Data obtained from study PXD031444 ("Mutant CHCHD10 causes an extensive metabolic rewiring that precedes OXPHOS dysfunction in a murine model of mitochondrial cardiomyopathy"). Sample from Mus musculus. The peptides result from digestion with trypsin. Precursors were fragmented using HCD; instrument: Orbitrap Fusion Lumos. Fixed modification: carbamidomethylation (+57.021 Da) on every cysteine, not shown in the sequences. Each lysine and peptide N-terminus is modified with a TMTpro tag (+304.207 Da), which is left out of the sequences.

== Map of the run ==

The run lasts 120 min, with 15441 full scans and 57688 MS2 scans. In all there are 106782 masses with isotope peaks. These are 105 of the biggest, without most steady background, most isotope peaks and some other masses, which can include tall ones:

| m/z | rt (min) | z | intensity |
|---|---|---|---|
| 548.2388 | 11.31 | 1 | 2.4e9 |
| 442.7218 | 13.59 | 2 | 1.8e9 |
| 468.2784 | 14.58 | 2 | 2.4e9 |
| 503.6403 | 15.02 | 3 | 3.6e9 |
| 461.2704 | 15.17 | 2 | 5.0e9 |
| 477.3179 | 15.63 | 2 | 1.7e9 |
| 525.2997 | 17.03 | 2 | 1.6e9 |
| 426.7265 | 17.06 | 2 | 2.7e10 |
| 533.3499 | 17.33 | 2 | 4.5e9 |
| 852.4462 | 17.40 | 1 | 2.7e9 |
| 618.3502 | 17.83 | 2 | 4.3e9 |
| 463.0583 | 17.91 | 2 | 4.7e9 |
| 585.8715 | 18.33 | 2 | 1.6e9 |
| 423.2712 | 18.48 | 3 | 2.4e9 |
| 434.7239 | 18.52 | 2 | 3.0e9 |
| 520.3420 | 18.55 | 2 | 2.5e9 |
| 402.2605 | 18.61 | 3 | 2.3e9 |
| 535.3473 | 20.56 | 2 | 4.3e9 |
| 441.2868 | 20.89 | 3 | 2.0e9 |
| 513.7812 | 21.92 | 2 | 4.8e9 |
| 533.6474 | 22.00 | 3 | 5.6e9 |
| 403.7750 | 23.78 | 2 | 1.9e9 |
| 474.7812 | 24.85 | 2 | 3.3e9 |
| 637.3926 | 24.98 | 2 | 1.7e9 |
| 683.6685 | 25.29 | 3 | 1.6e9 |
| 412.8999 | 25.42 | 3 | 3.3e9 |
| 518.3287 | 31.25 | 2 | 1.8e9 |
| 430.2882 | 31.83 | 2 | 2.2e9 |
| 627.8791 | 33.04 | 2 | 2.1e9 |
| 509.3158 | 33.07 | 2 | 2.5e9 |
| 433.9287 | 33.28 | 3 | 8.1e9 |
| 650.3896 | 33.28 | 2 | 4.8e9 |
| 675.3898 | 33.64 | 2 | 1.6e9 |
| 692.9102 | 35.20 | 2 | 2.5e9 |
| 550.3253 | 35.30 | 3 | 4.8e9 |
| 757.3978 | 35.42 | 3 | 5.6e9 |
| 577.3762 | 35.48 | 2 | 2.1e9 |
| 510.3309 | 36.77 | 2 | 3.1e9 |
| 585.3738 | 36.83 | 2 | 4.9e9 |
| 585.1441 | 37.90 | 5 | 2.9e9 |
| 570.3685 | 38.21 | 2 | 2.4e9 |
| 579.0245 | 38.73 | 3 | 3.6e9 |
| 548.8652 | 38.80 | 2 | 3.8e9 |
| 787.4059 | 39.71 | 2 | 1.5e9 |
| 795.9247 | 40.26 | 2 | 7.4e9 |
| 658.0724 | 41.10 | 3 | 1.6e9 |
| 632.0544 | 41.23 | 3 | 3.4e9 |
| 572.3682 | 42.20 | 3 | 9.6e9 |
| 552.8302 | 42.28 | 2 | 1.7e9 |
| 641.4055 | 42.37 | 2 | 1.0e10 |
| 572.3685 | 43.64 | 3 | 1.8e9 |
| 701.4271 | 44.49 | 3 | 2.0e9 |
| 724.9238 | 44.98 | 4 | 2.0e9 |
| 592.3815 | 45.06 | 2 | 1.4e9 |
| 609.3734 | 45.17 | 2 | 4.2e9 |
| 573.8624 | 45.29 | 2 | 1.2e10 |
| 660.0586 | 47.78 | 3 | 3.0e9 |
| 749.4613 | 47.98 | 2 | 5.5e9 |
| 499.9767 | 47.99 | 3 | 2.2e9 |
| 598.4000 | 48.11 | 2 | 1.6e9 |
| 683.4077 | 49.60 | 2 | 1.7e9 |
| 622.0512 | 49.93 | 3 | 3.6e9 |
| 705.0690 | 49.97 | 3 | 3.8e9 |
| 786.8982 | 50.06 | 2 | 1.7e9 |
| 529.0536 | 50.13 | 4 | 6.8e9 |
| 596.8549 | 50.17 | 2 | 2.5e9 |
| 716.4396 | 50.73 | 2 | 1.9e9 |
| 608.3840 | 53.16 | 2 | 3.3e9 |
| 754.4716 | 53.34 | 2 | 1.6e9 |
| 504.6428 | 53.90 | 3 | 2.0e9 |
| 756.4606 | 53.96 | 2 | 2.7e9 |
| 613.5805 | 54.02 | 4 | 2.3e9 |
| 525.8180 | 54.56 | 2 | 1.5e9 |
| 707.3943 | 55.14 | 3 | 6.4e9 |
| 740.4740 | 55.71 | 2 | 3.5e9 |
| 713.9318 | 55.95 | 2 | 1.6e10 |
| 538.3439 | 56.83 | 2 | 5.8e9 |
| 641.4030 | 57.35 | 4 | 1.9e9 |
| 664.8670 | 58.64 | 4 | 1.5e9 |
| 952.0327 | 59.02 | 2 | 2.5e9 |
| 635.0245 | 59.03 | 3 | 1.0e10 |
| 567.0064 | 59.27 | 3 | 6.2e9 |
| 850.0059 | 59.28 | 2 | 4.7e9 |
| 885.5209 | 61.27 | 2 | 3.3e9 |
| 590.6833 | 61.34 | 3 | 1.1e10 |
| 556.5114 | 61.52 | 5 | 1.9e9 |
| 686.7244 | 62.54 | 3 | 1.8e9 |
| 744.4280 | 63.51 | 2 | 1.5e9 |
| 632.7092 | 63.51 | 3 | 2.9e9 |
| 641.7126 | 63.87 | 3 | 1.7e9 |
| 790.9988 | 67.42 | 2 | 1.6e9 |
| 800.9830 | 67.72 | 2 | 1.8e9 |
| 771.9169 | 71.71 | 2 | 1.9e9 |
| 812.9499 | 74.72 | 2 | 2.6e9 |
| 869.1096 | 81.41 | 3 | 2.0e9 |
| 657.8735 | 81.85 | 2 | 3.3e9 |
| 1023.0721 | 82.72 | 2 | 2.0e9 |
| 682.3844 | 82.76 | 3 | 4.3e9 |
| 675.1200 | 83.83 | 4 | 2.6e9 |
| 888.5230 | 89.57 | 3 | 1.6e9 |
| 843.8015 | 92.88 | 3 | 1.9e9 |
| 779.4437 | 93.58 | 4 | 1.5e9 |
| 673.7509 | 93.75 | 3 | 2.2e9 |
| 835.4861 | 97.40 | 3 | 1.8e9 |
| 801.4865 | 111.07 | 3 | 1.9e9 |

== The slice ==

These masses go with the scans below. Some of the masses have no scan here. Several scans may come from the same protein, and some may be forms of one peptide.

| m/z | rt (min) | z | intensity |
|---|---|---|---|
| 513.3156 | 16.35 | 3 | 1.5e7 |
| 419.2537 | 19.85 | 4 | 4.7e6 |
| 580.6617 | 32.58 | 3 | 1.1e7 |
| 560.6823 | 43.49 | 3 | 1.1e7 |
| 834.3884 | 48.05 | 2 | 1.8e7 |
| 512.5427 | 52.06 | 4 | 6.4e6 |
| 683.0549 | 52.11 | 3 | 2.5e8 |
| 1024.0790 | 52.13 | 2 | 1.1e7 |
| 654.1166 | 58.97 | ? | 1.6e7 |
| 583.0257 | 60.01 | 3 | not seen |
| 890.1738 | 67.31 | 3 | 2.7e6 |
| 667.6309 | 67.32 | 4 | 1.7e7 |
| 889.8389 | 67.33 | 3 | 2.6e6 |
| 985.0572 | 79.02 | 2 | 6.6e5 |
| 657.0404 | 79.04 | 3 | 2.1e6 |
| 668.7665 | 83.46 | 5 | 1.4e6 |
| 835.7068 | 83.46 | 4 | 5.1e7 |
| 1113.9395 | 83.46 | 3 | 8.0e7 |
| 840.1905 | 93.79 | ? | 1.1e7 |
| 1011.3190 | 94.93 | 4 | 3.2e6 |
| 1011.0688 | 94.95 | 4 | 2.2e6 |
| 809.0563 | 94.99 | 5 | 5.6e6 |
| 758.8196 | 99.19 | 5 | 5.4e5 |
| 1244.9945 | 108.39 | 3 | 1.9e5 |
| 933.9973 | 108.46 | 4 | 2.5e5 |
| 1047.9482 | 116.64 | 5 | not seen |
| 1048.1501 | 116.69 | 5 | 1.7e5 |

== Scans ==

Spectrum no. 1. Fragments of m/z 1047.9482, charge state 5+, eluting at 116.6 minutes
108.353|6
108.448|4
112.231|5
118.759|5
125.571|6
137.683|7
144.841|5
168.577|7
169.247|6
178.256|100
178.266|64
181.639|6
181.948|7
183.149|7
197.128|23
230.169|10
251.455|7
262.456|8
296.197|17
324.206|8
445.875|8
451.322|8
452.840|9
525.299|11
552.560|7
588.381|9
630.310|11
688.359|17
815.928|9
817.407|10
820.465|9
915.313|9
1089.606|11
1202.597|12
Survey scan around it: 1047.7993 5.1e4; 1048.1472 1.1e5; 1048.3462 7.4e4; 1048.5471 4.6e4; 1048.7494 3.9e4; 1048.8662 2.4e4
Labelled peaks:
ion	m/z
y1	451.322
b2	525.299
y2	588.381
b3	688.359
b4	817.407
y4	820.465
b8	1202.597
Plausible peptides:
1) GYYEQTGVGPLPVVLFN[Deamidated]GMPFEKEQLDPDELETITMHK: 0.55
Source protein: UDP-glucose:glycoprotein glucosyltransferase 1 (Uggt1, Q6P5E4), if the peptide is right

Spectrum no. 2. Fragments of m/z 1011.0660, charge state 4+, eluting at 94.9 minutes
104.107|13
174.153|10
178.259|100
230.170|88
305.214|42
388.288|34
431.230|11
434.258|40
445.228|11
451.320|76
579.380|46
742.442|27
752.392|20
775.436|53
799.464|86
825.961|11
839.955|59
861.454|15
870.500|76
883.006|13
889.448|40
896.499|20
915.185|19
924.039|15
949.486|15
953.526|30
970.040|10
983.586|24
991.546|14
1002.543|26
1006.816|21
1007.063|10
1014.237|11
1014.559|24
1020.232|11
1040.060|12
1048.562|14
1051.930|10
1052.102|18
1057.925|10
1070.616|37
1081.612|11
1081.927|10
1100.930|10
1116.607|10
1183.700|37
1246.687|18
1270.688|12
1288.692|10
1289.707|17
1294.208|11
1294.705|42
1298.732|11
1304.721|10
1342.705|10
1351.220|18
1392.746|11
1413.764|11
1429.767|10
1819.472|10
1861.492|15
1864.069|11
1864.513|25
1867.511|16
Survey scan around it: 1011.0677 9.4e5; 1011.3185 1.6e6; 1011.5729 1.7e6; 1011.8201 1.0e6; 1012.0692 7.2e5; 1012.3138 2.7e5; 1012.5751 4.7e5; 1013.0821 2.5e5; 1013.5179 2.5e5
Labelled peaks:
ion	m/z
whole tag	305.214
b1	434.258
b6^2+	445.228
y1	451.320
y2	579.380
y3	742.442
b5	752.392
b9^2+	775.436
y4	799.464
b10^2+	839.955
a6	861.454
y5	870.500
b6	889.448
b11^2+	896.499
b17^3+	915.185
b18^3+	953.526
b12^2+	970.040
y6	983.586
b7	1002.543
precursor-NH3^4+	1006.816
precursor-NH3^4+ isotope	1007.063
b20^3+	1020.232
b14-H2O^2+	1040.060
y14^2+	1052.102
b21^3+	1057.925
y7	1070.616
b22^3+	1081.612
y8	1183.700
y17^2+	1246.687
y9	1298.732
y10	1413.764
b18^2+	1429.767
Plausible peptides:
1) EFGGGHIKDELFGTVKDDLSLAGYQK: 0.99
Source protein: Twinfilin-2 (Twf2, Q9Z0P5)

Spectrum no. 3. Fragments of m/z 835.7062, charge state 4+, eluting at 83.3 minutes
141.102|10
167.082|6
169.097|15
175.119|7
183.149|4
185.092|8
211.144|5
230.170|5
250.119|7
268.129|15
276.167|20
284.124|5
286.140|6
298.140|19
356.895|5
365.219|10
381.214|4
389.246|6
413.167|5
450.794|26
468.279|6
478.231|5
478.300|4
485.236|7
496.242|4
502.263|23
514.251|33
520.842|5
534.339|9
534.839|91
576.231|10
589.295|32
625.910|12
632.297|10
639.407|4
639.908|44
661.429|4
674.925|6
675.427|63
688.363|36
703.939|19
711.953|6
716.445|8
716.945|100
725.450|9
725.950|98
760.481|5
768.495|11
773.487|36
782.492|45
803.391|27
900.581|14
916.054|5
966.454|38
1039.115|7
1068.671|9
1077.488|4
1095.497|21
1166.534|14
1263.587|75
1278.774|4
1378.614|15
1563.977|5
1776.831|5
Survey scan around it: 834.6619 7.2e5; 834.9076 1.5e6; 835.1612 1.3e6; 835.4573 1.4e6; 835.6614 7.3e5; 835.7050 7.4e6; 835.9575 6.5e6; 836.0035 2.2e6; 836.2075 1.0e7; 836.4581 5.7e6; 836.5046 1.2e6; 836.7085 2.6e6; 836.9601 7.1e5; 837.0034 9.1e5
Labelled peaks:
ion	m/z
int. PA-CO	141.102
int. PS-H2O	167.082
int. PA	169.097
y1	175.119
int. PL-CO	183.149
int. PS	185.092
int. PL	211.144
int. PST-H2O	268.129
y2	276.167
int. DPA	284.124
int. PST	286.140
int. PAE	298.140
int. DPAE	413.167
b2^2+	450.794
b1	468.279
y4-NH3	485.236
y4	502.263
int. PSTLD	514.251
b4^2+	534.839
int. PAEYD	576.231
y5	589.295
y11^2+	632.297
b6^2+	639.908
b7^2+	675.427
y6	688.363
b8-H2O^2+	716.945
b8^2+	725.950
b9-H2O^2+	773.487
b9^2+	782.492
y7	803.391
b2	900.581
b12-H2O^2+	916.054
y8	966.454
b14^2+	1039.115
b4	1068.671
y9-H2O	1077.488
y9	1095.497
y10	1166.534
y11	1263.587
y12	1378.614
b9	1563.977
y16	1776.831
Plausible peptides:
1) YKPAPLATLPSTLDPAEYDVSPETR: 0.99
Source protein: NADH dehydrogenase [ubiquinone] 1 beta subcomplex subunit 4 (Ndufb4, Q9CQC7)

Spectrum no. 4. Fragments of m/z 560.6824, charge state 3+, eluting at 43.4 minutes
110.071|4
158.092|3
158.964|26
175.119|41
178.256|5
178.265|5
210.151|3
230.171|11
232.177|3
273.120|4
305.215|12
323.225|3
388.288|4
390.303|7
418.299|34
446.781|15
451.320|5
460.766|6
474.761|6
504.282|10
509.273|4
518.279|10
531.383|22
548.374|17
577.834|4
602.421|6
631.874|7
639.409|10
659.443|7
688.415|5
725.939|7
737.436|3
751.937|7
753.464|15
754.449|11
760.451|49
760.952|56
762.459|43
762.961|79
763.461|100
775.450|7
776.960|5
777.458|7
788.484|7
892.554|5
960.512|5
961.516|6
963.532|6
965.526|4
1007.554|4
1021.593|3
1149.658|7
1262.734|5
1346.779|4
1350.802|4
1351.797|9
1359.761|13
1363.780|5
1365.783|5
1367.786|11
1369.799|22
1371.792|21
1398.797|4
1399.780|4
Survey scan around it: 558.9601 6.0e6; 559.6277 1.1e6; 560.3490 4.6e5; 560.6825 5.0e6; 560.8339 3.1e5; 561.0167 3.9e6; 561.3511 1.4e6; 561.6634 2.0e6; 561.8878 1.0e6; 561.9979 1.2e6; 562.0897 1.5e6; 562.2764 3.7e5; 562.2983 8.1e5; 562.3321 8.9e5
Labelled peaks:
ion	m/z
y1-NH3	158.092
y1	175.119
y2-NH3	273.120
whole tag	305.215
a1	390.303
b1	418.299
y5^2+	446.781
b2	531.383
y8^2+	631.874
b6^2+	639.409
b3	659.443
b8^2+	753.464
b4	788.484
y5	892.554
y6	1021.593
y7	1149.658
y8	1262.734
Plausible peptides:
1) LIQEGKLDR: 0.99
Source protein: NADH dehydrogenase [ubiquinone] 1 beta subcomplex subunit 4 (Ndufb4, Q9CQC7)

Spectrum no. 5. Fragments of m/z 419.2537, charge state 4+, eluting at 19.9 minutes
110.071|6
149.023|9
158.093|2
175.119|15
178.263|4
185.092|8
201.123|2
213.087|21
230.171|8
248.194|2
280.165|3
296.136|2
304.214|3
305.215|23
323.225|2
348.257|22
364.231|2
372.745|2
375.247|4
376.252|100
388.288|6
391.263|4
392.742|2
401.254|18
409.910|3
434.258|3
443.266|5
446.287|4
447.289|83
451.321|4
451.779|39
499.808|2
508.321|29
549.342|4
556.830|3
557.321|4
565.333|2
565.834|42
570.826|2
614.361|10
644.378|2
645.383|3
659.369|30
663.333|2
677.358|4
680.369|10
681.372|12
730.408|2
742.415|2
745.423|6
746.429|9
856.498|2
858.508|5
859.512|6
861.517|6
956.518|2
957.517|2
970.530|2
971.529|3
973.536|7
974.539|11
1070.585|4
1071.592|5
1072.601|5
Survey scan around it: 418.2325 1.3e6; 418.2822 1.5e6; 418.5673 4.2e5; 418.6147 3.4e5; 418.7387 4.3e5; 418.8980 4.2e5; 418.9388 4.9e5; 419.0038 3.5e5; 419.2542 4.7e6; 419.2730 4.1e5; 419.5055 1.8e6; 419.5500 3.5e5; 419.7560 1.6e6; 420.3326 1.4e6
Labelled peaks:
ion	m/z
immonium H	110.071
y1-NH3	158.093
y1	175.119
int. PD-CO	185.092
int. PD	213.087
int. TGH	296.136
y2^2+	304.214
whole tag	305.215
a1	348.257
y3-NH3^2+	364.231
y3^2+	372.745
b1	376.252
y4-NH3^2+	392.742
y4^2+	401.254
y8^3+	409.910
y5-NH3^2+	443.266
b2	447.289
y5^2+	451.779
y6-NH3^2+	499.808
y6^2+	508.321
y7-H2O^2+	556.830
y7-NH3^2+	557.321
y7^2+	565.834
y8^2+	614.361
b4	659.369
Plausible peptides:
1) AAPDITGHKR: 0.99
Source protein: Neuroplastin (Nptn, P97300)

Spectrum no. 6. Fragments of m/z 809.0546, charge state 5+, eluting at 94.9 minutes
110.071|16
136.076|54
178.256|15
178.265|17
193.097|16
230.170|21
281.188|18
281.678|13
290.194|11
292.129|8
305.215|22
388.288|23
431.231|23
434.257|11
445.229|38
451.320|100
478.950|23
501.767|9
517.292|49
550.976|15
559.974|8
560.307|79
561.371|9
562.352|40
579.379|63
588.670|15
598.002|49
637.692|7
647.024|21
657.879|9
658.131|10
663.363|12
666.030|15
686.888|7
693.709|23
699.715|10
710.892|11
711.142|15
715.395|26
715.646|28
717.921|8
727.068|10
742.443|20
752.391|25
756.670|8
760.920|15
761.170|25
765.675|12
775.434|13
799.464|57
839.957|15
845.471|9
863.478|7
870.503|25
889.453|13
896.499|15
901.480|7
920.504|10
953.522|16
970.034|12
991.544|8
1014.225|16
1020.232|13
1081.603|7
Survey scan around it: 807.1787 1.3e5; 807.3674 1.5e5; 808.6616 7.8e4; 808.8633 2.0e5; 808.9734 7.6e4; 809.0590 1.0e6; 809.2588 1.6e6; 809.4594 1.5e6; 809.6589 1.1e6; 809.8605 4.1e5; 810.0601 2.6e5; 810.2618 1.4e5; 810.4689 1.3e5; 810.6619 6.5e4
The same neutral mass as scan 2, in a different charge state and at about the same time. Shared peaks include that scan's b18^3+, b20^3+, b22^3+, y1, y2, y3, y4 and y5.
Labelled peaks:
ion	m/z
immonium H	110.071
immonium Y	136.076
y2-NH3^2+	281.678
y2^2+	290.194
int. YQ	292.129
whole tag	305.215
b1	434.257
b6^2+	445.229
y1	451.320
b8^3+	478.950
b7^2+	501.767
b9^3+	517.292
b10^3+	560.307
y2-H2O	561.371
y2-NH3	562.352
y2	579.379
b11^3+	598.002
b12^3+	647.024
int. KDD	663.363
b13^3+	666.030
b14^3+	699.715
b8^2+	717.921
y3	742.443
b5	752.391
b9^2+	775.434
y4	799.464
b10^2+	839.957
y5	870.503
b6	889.453
b11^2+	896.499
b18^3+	953.522
b12^2+	970.034
b20^3+	1020.232
b22^3+	1081.603
Plausible peptides:
1) EFGGGHIKDELFGTVKDDLSLAGYQK: 0.99
Source protein: Twinfilin-2 (Twf2, Q9Z0P5)

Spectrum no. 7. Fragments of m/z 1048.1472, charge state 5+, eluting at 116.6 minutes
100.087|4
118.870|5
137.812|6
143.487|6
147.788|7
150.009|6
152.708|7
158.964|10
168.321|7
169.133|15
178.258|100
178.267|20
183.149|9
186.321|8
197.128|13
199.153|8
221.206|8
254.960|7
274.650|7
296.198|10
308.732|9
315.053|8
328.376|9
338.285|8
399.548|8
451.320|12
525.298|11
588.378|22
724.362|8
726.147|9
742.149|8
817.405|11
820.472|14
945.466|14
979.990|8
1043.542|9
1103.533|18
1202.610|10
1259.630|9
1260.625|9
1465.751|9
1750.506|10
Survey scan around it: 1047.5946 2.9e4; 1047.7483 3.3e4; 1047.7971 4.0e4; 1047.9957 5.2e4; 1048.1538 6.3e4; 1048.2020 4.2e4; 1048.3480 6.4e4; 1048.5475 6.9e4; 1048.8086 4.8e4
Labelled peaks:
ion	m/z
int. PVV	296.198
y1	451.320
b2	525.298
y2	588.378
b4	817.405
y4	820.472
b5	945.466
b7	1103.533
b8	1202.610
b9	1259.630
b9 isotope	1260.625
Plausible peptides:
1) GYYEQTGVGPLPVVLFN[Deamidated]GMPFEKEQLDPDELETITMHK selected as M+1: 0.55
Source protein: UDP-glucose:glycoprotein glucosyltransferase 1 (Uggt1, Q6P5E4), if the peptide is right

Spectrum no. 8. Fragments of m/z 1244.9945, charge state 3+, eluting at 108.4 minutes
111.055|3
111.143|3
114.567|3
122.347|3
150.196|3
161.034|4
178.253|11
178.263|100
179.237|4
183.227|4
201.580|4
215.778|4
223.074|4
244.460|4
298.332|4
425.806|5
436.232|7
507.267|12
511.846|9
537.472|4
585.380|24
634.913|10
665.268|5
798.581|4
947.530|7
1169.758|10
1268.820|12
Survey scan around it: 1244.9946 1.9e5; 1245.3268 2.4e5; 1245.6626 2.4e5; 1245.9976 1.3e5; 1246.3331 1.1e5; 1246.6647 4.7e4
Labelled peaks:
ion	m/z
b2^2+	425.806
y4	436.232
y5	507.267
b4^2+	511.846
b5^2+	585.380
b6^2+	634.913
y9	947.530
b5	1169.758
b6	1268.820
Plausible peptides:
1) KITAFVPNDGCLNFIEENDEVLVAGFGR: 0.90
Source protein: Small ribosomal subunit protein uS12 (Rps23, P62267)

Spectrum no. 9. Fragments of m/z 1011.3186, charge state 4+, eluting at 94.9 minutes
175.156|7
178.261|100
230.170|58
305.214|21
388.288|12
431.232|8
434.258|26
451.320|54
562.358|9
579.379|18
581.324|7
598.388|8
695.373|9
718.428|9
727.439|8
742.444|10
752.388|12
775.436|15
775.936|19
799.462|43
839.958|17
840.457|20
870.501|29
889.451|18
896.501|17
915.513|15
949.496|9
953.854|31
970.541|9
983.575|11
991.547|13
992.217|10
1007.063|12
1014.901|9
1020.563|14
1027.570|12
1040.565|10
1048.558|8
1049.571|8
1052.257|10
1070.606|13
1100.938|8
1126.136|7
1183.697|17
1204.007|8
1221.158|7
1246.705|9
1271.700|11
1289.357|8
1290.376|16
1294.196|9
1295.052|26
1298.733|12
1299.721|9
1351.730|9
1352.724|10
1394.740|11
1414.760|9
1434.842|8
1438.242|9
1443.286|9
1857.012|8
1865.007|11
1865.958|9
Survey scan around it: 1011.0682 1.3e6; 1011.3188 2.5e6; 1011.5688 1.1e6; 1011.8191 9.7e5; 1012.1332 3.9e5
Labelled peaks:
ion	m/z
whole tag	305.214
b1	434.258
y1	451.320
y2-NH3	562.358
y2	579.379
b2	581.324
b4	695.373
y3	742.444
b5	752.388
b9^2+	775.436
b9^2+ isotope	775.936
y4	799.462
b10^2+	839.958
b10^2+ isotope	840.457
y5	870.501
b6	889.451
b11^2+	896.501
y6	983.575
b14-NH3^2+	1040.565
y7	1070.606
y8	1183.697
y17^2+	1246.705
y9	1298.733
b8	1434.842
Plausible peptides:
1) EFGGGHIKDELFGTVKDDLSLAGYQK selected as M+1: 0.99
Source protein: Twinfilin-2 (Twf2, Q9Z0P5)

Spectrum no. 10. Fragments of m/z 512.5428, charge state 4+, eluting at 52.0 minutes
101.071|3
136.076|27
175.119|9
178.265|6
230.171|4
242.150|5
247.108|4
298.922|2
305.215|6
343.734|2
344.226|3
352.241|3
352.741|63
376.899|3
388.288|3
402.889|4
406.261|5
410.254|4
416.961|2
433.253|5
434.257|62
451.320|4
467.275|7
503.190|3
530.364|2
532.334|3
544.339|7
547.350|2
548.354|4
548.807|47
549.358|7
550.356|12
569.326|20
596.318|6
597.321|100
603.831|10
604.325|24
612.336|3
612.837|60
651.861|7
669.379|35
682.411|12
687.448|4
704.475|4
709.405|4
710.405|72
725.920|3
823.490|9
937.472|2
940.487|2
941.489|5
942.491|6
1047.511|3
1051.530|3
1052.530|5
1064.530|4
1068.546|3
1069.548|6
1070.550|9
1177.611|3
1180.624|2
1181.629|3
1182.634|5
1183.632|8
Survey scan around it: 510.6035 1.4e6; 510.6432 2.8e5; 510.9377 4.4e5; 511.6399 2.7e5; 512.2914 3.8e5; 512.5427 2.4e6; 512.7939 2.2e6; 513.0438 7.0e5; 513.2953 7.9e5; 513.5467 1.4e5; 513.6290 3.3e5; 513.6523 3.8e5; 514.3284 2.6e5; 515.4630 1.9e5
Labelled peaks:
ion	m/z
immonium Q	101.071
immonium Y	136.076
y1	175.119
int. LQ	242.150
whole tag	305.215
y3-NH3^2+	344.226
y3^2+	352.741
a1	406.261
y4^2+	410.254
b1	434.257
y5^2+	467.275
int. PK	530.364
y6^2+	548.807
a2	569.326
b2	597.321
y7-H2O^2+	603.831
y7-NH3^2+	604.325
y7^2+	612.837
y8^2+	669.379
a3	682.411
y3-NH3	687.448
y3	704.475
b3	710.405
y9^2+	725.920
b4	823.490
Plausible peptides:
1) EYLLQYNDPKR: 0.99
Source protein: NADH dehydrogenase [ubiquinone] 1 beta subcomplex subunit 4 (Ndufb4, Q9CQC7)

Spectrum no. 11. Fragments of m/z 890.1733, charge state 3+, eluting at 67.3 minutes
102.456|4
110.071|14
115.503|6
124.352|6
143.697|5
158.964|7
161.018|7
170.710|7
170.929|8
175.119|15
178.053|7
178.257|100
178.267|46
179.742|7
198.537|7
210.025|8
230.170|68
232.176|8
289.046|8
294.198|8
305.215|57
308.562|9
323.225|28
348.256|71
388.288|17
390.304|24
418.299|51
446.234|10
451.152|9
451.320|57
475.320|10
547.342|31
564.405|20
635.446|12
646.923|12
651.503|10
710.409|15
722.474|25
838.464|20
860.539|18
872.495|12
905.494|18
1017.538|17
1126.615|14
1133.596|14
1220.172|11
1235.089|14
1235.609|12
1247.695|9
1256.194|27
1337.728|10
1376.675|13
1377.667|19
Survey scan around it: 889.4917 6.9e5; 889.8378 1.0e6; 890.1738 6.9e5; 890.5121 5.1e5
Labelled peaks:
ion	m/z
immonium H	110.071
whole tag	305.215
a1	390.304
b1	418.299
y1	451.320
b2	547.342
y2	564.405
y3	635.446
b3	710.409
y4	722.474
b4	838.464
b8	1376.675
Plausible peptides:
1) IEYQFFEDKHSAIK selected as M+1: 0.99
Source protein: UDP-glucose:glycoprotein glucosyltransferase 1 (Uggt1, Q6P5E4)

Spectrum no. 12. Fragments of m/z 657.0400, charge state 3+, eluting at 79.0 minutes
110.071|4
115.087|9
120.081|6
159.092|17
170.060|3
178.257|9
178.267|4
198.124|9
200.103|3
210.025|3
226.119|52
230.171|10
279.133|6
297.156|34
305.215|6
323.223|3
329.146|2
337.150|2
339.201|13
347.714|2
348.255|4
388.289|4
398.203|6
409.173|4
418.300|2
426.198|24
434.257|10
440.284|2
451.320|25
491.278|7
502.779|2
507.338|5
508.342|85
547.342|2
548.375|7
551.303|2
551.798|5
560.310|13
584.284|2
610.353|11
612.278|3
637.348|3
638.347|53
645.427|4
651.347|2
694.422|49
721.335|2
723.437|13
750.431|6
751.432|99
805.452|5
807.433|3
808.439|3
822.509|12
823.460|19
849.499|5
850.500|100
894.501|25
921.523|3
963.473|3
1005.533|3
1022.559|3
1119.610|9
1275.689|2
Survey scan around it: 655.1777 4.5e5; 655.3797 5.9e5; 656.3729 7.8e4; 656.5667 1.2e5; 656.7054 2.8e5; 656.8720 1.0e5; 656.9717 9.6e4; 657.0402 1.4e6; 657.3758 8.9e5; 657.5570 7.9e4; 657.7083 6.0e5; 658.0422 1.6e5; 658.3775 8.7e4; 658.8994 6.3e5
Labelled peaks:
ion	m/z
immonium F	120.081
immonium W	159.092
int. PQ-CO	198.124
int. QA	200.103
int. PQ	226.119
int. PQA	297.156
whole tag	305.215
int. QAE	329.146
y3-NH3^2+	339.201
y3^2+	347.714
int. PQAE	426.198
b1	434.257
y1	451.320
b2	491.278
y6-H2O^2+	502.779
y2	508.342
y7-H2O^2+	551.303
y7-NH3^2+	551.798
y7^2+	560.310
a3	610.353
int. PQAEW	612.278
b3	638.347
y3	694.422
a4	723.437
b4	751.432
y4-H2O	805.452
a5	822.509
y4	823.460
b5	850.500
y5	894.501
y6-NH3	1005.533
y6	1022.559
y7	1119.610
b9	1275.689
Plausible peptides:
1) EGFLVPQAEWGK: 0.99
Source protein: Cytosolic endo-beta-N-acetylglucosaminidase (Engase, Q8BX80)

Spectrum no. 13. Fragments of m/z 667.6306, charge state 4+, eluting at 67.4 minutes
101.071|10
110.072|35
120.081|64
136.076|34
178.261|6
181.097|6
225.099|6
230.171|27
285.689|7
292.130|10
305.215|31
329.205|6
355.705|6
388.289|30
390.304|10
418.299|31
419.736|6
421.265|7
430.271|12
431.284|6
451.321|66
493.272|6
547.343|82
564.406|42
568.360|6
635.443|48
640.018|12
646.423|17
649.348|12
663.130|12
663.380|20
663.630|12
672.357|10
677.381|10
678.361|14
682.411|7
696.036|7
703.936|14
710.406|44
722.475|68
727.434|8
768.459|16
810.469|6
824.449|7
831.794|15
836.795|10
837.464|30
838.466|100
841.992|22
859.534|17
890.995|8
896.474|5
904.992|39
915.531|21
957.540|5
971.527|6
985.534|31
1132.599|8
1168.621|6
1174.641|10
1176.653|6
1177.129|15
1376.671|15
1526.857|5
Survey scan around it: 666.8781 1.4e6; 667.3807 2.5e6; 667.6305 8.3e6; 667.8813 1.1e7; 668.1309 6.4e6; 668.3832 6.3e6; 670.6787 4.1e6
Labelled peaks:
ion	m/z
immonium Q	101.071
immonium H	110.072
immonium F	120.081
immonium Y	136.076
int. HS	225.099
int. YQ	292.130
whole tag	305.215
a1	390.304
b1	418.299
y5-H2O^2+	421.265
y5^2+	430.271
y6^3+	431.284
y1	451.321
b2	547.343
y2	564.406
y3	635.443
y6^2+	646.423
b10^3+	649.348
precursor-H2O^4+	663.130
precursor-NH3^4+	663.380
precursor-NH3^4+ isotope	663.630
int. EDK	677.381
b11^3+	678.361
a3	682.411
y7^2+	703.936
b3	710.406
y4	722.475
y8^2+	768.459
a4	810.469
int. FEDK	824.449
b4	838.466
y9^2+	841.992
y5	859.534
b9-NH3^2+	896.474
b9^2+	904.992
y10^2+	915.531
a5	957.540
b5	985.534
b6	1132.599
b8	1376.671
Plausible peptides:
1) IEYQFFEDKHSAIK: 0.99
Source protein: UDP-glucose:glycoprotein glucosyltransferase 1 (Uggt1, Q6P5E4)

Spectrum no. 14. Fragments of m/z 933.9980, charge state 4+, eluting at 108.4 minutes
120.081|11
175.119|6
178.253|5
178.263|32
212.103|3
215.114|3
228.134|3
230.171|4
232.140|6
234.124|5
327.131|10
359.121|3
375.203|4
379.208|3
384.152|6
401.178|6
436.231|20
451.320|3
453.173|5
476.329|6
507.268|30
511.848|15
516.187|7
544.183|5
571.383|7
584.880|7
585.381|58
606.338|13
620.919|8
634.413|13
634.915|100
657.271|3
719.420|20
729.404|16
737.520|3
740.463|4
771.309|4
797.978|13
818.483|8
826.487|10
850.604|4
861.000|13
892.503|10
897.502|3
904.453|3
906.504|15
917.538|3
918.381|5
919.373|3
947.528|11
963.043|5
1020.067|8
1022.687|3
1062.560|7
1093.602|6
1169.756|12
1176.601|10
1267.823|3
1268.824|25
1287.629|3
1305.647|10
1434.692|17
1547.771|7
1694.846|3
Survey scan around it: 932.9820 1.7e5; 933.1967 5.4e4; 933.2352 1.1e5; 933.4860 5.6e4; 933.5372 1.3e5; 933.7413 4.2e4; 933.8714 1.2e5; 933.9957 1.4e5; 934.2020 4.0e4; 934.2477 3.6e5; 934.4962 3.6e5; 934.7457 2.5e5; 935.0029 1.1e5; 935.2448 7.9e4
The same neutral mass as scan 8, in a different charge state and at about the same time. The peaks in common include that scan's b4^2+, b5, b5^2+, b6, b6^2+, y4, y5 and y9.
Labelled peaks:
ion	m/z
immonium F	120.081
y1	175.119
int. PN	212.103
y2-NH3	215.114
int. LN	228.134
y2	232.140
int. PND	327.131
int. END	359.121
int. LNF	375.203
y3	379.208
int. PNDG	384.152
y4	436.231
b3^2+	476.329
y5	507.268
b4^2+	511.848
int. PNDGC	544.183
b5^2+	585.381
y6	606.338
b6^2+	634.915
int. PNDGCL	657.271
y7	719.420
b1	737.520
b8^2+	740.463
b9^2+	797.978
y8	818.483
b10^2+	826.487
b2	850.604
b11-H2O^2+	897.502
b11^2+	906.504
y9	947.528
b12^2+	963.043
b13^2+	1020.067
b4	1022.687
y10	1062.560
b14^2+	1093.602
b5	1169.756
y11	1176.601
b6	1268.824
y12-H2O	1287.629
y12	1305.647
y13	1434.692
y14	1547.771
y15	1694.846
Plausible peptides:
1) KITAFVPNDGCLNFIEENDEVLVAGFGR: 0.99
Source protein: Small ribosomal subunit protein uS12 (Rps23, P62267)

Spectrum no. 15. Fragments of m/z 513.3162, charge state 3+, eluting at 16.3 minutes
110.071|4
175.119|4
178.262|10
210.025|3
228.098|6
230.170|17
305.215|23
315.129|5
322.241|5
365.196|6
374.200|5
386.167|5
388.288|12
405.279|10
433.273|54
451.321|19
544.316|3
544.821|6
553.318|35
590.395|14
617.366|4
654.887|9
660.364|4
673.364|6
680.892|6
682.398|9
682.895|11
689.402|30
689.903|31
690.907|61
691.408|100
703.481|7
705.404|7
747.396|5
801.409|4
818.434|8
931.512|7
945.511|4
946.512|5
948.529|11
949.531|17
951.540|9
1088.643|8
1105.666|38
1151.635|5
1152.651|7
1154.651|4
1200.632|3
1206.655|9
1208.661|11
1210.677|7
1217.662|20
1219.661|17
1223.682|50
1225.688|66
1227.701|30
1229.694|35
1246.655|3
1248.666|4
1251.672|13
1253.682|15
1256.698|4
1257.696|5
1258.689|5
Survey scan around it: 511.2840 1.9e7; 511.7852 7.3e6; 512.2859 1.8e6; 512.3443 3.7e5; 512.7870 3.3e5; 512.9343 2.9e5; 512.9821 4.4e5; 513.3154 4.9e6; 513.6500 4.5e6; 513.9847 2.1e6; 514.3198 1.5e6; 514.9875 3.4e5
Labelled peaks:
ion	m/z
whole tag	305.215
a1	405.279
b1	433.273
y1	451.321
b7^2+	544.316
y7-NH3^2+	544.821
y2-NH3	590.395
b3	660.364
y3-NH3	703.481
b4	747.396
b5-NH3	801.409
b5	818.434
b6	931.512
y7-NH3	1088.643
y7	1105.666
Plausible peptides:
1) QP[Oxidation]NSAIRK: 0.75
Source protein: Small ribosomal subunit protein uS12 (Rps23, P62267), if the peptide is right

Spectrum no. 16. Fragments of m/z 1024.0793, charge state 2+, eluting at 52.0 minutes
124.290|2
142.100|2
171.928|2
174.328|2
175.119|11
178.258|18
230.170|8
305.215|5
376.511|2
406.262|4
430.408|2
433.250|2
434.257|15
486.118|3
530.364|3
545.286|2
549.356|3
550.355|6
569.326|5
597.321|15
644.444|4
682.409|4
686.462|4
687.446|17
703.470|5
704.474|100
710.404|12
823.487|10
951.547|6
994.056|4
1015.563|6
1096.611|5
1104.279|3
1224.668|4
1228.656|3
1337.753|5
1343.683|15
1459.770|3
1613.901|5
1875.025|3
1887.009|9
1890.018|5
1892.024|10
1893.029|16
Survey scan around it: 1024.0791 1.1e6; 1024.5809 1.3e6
The same neutral mass as scan 10, in a different charge state and at about the same time. The peaks in common include that scan's b1, b2, b3, b4, y1 and y3.
Labelled peaks:
ion	m/z
y1	175.119
whole tag	305.215
a1	406.262
b1	434.257
int. PK	530.364
a2	569.326
b2	597.321
a3	682.409
y3-H2O	686.462
y3-NH3	687.446
y3	704.474
b3	710.404
b4	823.487
b5	951.547
precursor-NH3^2+	1015.563
y6	1096.611
y7	1224.668
b7	1228.656
y8	1337.753
b8	1343.683
y10	1613.901
Plausible peptides:
1) EYLLQYNDPKR: 0.99
Source protein: NADH dehydrogenase [ubiquinone] 1 beta subcomplex subunit 4 (Ndufb4, Q9CQC7)

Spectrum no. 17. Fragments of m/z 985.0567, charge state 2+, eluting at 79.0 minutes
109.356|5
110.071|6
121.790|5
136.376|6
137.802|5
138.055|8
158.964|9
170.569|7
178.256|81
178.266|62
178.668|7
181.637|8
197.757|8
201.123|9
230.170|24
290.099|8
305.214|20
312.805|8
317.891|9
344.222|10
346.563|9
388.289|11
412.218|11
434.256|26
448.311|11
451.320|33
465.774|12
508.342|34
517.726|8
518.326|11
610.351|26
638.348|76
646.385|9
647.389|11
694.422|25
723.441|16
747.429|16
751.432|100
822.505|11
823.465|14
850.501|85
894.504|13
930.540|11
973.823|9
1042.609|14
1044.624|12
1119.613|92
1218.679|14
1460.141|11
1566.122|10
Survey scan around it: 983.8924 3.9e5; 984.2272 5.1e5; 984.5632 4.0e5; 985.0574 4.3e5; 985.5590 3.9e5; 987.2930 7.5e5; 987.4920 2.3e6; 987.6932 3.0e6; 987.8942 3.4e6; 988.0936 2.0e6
Same neutral mass as scan 12, at another charge and at about the same time. Shared peaks include that scan's b4, b5, y1, y2, y3, y4, y5 and y7.
Labelled peaks:
ion	m/z
whole tag	305.214
b1	434.256
y1	451.320
y2	508.342
a3	610.351
b3	638.348
y3	694.422
a4	723.441
b4	751.432
a5	822.505
y4	823.465
b5	850.501
y5	894.504
y7	1119.613
y8	1218.679
Plausible peptides:
1) EGFLVPQAEWGK: 0.99
Source protein: Cytosolic endo-beta-N-acetylglucosaminidase (Engase, Q8BX80)

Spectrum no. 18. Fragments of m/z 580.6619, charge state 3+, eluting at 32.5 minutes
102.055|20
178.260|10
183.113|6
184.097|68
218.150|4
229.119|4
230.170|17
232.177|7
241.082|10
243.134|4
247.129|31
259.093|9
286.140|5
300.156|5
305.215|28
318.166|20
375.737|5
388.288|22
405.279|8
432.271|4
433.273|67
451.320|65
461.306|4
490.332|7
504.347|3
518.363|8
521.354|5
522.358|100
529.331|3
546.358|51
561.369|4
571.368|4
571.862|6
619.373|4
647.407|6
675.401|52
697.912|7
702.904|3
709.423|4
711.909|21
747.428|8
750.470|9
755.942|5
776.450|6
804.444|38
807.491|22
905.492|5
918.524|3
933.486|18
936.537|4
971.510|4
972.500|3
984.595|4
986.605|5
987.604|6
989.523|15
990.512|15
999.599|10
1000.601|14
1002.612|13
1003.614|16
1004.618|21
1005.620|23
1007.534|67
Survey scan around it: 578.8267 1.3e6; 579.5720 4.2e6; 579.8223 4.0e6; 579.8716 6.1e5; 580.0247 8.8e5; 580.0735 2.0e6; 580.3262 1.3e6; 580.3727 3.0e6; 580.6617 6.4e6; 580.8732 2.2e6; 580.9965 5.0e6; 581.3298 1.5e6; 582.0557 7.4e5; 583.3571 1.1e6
Labelled peaks:
ion	m/z
immonium E	102.055
whole tag	305.215
a1	405.279
b1	433.273
a2	518.363
b2-NH3	529.331
b2	546.358
a3	647.407
b3	675.401
a4	776.450
b4	804.444
a5	905.492
b5	933.486
y5	936.537
Plausible peptides:
1) QLEEEEKAR: 0.45
Source protein: Regulator of G-protein signaling 9 (Rgs9, O54828), if the peptide is right

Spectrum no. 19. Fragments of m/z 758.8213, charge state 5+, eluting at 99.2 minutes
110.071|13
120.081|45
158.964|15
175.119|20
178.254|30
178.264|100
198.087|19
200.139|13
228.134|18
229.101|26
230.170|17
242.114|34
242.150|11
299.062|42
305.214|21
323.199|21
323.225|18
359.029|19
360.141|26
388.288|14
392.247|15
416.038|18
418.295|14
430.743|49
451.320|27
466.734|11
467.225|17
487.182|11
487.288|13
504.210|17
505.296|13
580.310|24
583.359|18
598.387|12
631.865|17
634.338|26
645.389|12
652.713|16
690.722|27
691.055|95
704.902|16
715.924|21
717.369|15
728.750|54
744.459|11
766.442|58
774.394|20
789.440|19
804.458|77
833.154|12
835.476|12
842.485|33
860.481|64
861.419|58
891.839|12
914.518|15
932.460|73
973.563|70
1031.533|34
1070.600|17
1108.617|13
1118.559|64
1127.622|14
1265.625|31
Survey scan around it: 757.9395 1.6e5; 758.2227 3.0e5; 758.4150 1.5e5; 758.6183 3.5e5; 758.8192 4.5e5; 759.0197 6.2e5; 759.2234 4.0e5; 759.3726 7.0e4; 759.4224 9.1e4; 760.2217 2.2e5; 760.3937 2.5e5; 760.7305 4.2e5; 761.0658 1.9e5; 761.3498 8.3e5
Labelled peaks:
ion	m/z
immonium H	110.071
immonium F	120.081
y1	175.119
int. IN-CO	200.139
int. IN	228.134
whole tag	305.214
y8^2+	466.734
y3	467.225
b2-H2O	487.288
b2	505.296
y4	580.310
b5^2+	583.359
b3	634.338
b9^3+	652.713
b10^3+	691.055
b7^2+	704.902
y5	717.369
b11^3+	728.750
b12^3+	766.442
y6	774.394
b13^3+	804.458
y7	861.419
y8	932.460
y9	1031.533
b21^3+	1070.600
y10	1118.559
y11	1265.625
Plausible peptides:
1) AEEVKQDKDDIINIFSVASGHLYER selected as M+1: 0.98
Source protein: UDP-glucose:glycoprotein glucosyltransferase 1 (Uggt1, Q6P5E4)

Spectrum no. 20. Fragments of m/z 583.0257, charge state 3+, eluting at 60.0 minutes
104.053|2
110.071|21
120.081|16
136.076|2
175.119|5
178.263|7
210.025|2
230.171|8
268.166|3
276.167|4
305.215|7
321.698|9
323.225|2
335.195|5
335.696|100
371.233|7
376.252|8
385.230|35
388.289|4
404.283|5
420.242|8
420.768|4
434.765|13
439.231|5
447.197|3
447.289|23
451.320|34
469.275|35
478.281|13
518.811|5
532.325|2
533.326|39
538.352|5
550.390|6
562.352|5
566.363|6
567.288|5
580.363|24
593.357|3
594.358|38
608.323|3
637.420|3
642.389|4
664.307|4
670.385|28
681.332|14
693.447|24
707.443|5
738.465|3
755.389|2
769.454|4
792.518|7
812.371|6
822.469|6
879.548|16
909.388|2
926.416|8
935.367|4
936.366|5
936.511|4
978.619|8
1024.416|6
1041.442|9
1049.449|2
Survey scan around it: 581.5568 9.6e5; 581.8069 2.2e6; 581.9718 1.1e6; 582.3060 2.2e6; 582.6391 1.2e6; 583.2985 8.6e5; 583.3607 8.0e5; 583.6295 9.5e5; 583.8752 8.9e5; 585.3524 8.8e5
Labelled peaks:
ion	m/z
immonium H	110.071
whole tag	305.215
b3^2+	335.696
b4^2+	385.230
b1	404.283
b5^2+	434.765
y1	451.320
b6-H2O^2+	469.275
b6^2+	478.281
b7-H2O^2+	518.811
b2	533.326
y2-H2O	562.352
y2	580.363
a3	642.389
b3	670.385
y3	693.447
b4	769.454
y4	792.518
y5	879.548
y6	978.619
Plausible peptides:
1) VEHVVSVLEK: 0.99
Source protein: UDP-glucose:glycoprotein glucosyltransferase 1 (Uggt1, Q6P5E4)
Probably mixed in: AAFIDNMNQYTR, 3+, precursor 583.30. Ions: y1 175.119, y2 276.167, y3 439.231, b2 447.289, y4 567.288, b3 594.358, y5 681.332, b4 707.443, y6 812.371, b5 822.469, y7 926.416, b6 936.511, y8 1041.442

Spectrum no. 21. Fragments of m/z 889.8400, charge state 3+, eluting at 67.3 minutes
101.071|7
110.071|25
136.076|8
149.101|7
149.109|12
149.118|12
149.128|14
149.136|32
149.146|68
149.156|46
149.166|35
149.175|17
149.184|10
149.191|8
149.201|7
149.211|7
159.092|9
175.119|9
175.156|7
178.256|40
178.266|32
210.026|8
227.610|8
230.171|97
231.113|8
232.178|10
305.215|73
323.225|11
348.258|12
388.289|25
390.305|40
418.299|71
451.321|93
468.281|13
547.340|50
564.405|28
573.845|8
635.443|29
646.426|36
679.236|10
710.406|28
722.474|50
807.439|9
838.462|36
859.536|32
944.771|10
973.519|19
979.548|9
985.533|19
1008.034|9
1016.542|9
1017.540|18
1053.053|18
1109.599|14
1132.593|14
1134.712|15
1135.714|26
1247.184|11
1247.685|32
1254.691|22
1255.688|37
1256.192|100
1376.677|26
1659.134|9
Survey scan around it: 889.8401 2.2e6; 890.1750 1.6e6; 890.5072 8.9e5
Same neutral mass as scan 13, at another charge and at about the same time. Recurring here: that scan's b6, b8, y1, y2, y3, y4, y5 and y6^2+.
Labelled peaks:
ion	m/z
immonium Q	101.071
immonium H	110.071
immonium Y	136.076
whole tag	305.215
a1	390.305
b1	418.299
y1	451.321
b2	547.340
y2	564.405
y3	635.443
y6^2+	646.426
b3	710.406
y4	722.474
b4	838.462
y5	859.536
b10^2+	973.519
y11^2+	979.548
b5	985.533
b11-H2O^2+	1008.034
b6	1132.593
b8	1376.677
Plausible peptides:
1) IEYQFFEDKHSAIK: 0.99
Source protein: UDP-glucose:glycoprotein glucosyltransferase 1 (Uggt1, Q6P5E4)

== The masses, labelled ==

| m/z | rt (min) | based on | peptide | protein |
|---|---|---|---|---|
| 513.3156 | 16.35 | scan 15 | QP[Oxidation]NSAIRK (uncertain) | Rps23, if the peptide is right |
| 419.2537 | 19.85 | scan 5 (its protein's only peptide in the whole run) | AAPDITGHKR | Nptn (rests on one peptide) |
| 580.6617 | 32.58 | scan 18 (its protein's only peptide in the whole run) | QLEEEEKAR (only a guess) | Rgs9, if the peptide is right (rests on one peptide) |
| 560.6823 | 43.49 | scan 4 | LIQEGKLDR | Ndufb4 |
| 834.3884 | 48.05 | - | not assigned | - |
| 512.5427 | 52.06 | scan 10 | EYLLQYNDPKR | Ndufb4 |
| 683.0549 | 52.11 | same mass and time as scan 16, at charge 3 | EYLLQYNDPKR | Ndufb4 |
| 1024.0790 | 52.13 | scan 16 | EYLLQYNDPKR | Ndufb4 |
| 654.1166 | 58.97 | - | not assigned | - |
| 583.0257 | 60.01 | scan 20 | VEHVVSVLEK | Uggt1 |
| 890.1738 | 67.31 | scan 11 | IEYQFFEDKHSAIK selected as M+1 | Uggt1 |
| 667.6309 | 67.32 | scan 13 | IEYQFFEDKHSAIK | Uggt1 |
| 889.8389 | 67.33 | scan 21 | IEYQFFEDKHSAIK | Uggt1 |
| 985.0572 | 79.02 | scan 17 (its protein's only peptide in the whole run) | EGFLVPQAEWGK | Engase (rests on one peptide) |
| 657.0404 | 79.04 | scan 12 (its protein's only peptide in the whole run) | EGFLVPQAEWGK | Engase (rests on one peptide) |
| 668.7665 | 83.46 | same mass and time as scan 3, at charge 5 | YKPAPLATLPSTLDPAEYDVSPETR | Ndufb4 |
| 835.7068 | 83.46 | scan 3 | YKPAPLATLPSTLDPAEYDVSPETR | Ndufb4 |
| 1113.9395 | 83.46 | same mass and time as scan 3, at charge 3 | YKPAPLATLPSTLDPAEYDVSPETR | Ndufb4 |
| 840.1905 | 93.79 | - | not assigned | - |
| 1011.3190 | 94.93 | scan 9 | EFGGGHIKDELFGTVKDDLSLAGYQK selected as M+1 | Twf2 |
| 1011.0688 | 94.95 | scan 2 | EFGGGHIKDELFGTVKDDLSLAGYQK | Twf2 |
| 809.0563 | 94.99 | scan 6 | EFGGGHIKDELFGTVKDDLSLAGYQK | Twf2 |
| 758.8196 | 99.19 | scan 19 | AEEVKQDKDDIINIFSVASGHLYER selected as M+1 | Uggt1 |
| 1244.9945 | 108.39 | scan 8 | KITAFVPNDGCLNFIEENDEVLVAGFGR | Rps23 |
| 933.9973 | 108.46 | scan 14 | KITAFVPNDGCLNFIEENDEVLVAGFGR | Rps23 |
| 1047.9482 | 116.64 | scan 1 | GYYEQTGVGPLPVVLFN[Deamidated]GMPFEKEQLDPDELETITMHK (uncertain) | Uggt1, if the peptide is right |
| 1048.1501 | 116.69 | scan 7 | GYYEQTGVGPLPVVLFN[Deamidated]GMPFEKEQLDPDELETITMHK selected as M+1 (uncertain) | Uggt1, if the peptide is right |

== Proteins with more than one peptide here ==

- Scans 3, 4, 10 and 16: 3 peptides of NADH dehydrogenase [ubiquinone] 1 beta subcomplex subunit 4 (Ndufb4, Q9CQC7). These scans cover residues 6-30, 46-56 and 115-123 of its 129 residues.
- Scans 11, 13, 19, 20 and 21: 3 peptides of UDP-glucose:glycoprotein glucosyltransferase 1 (Uggt1, Q6P5E4). These scans cover residues 586-595, 964-977 and 1245-1269 of its 1551 residues. Scans 1 and 7 may belong here too.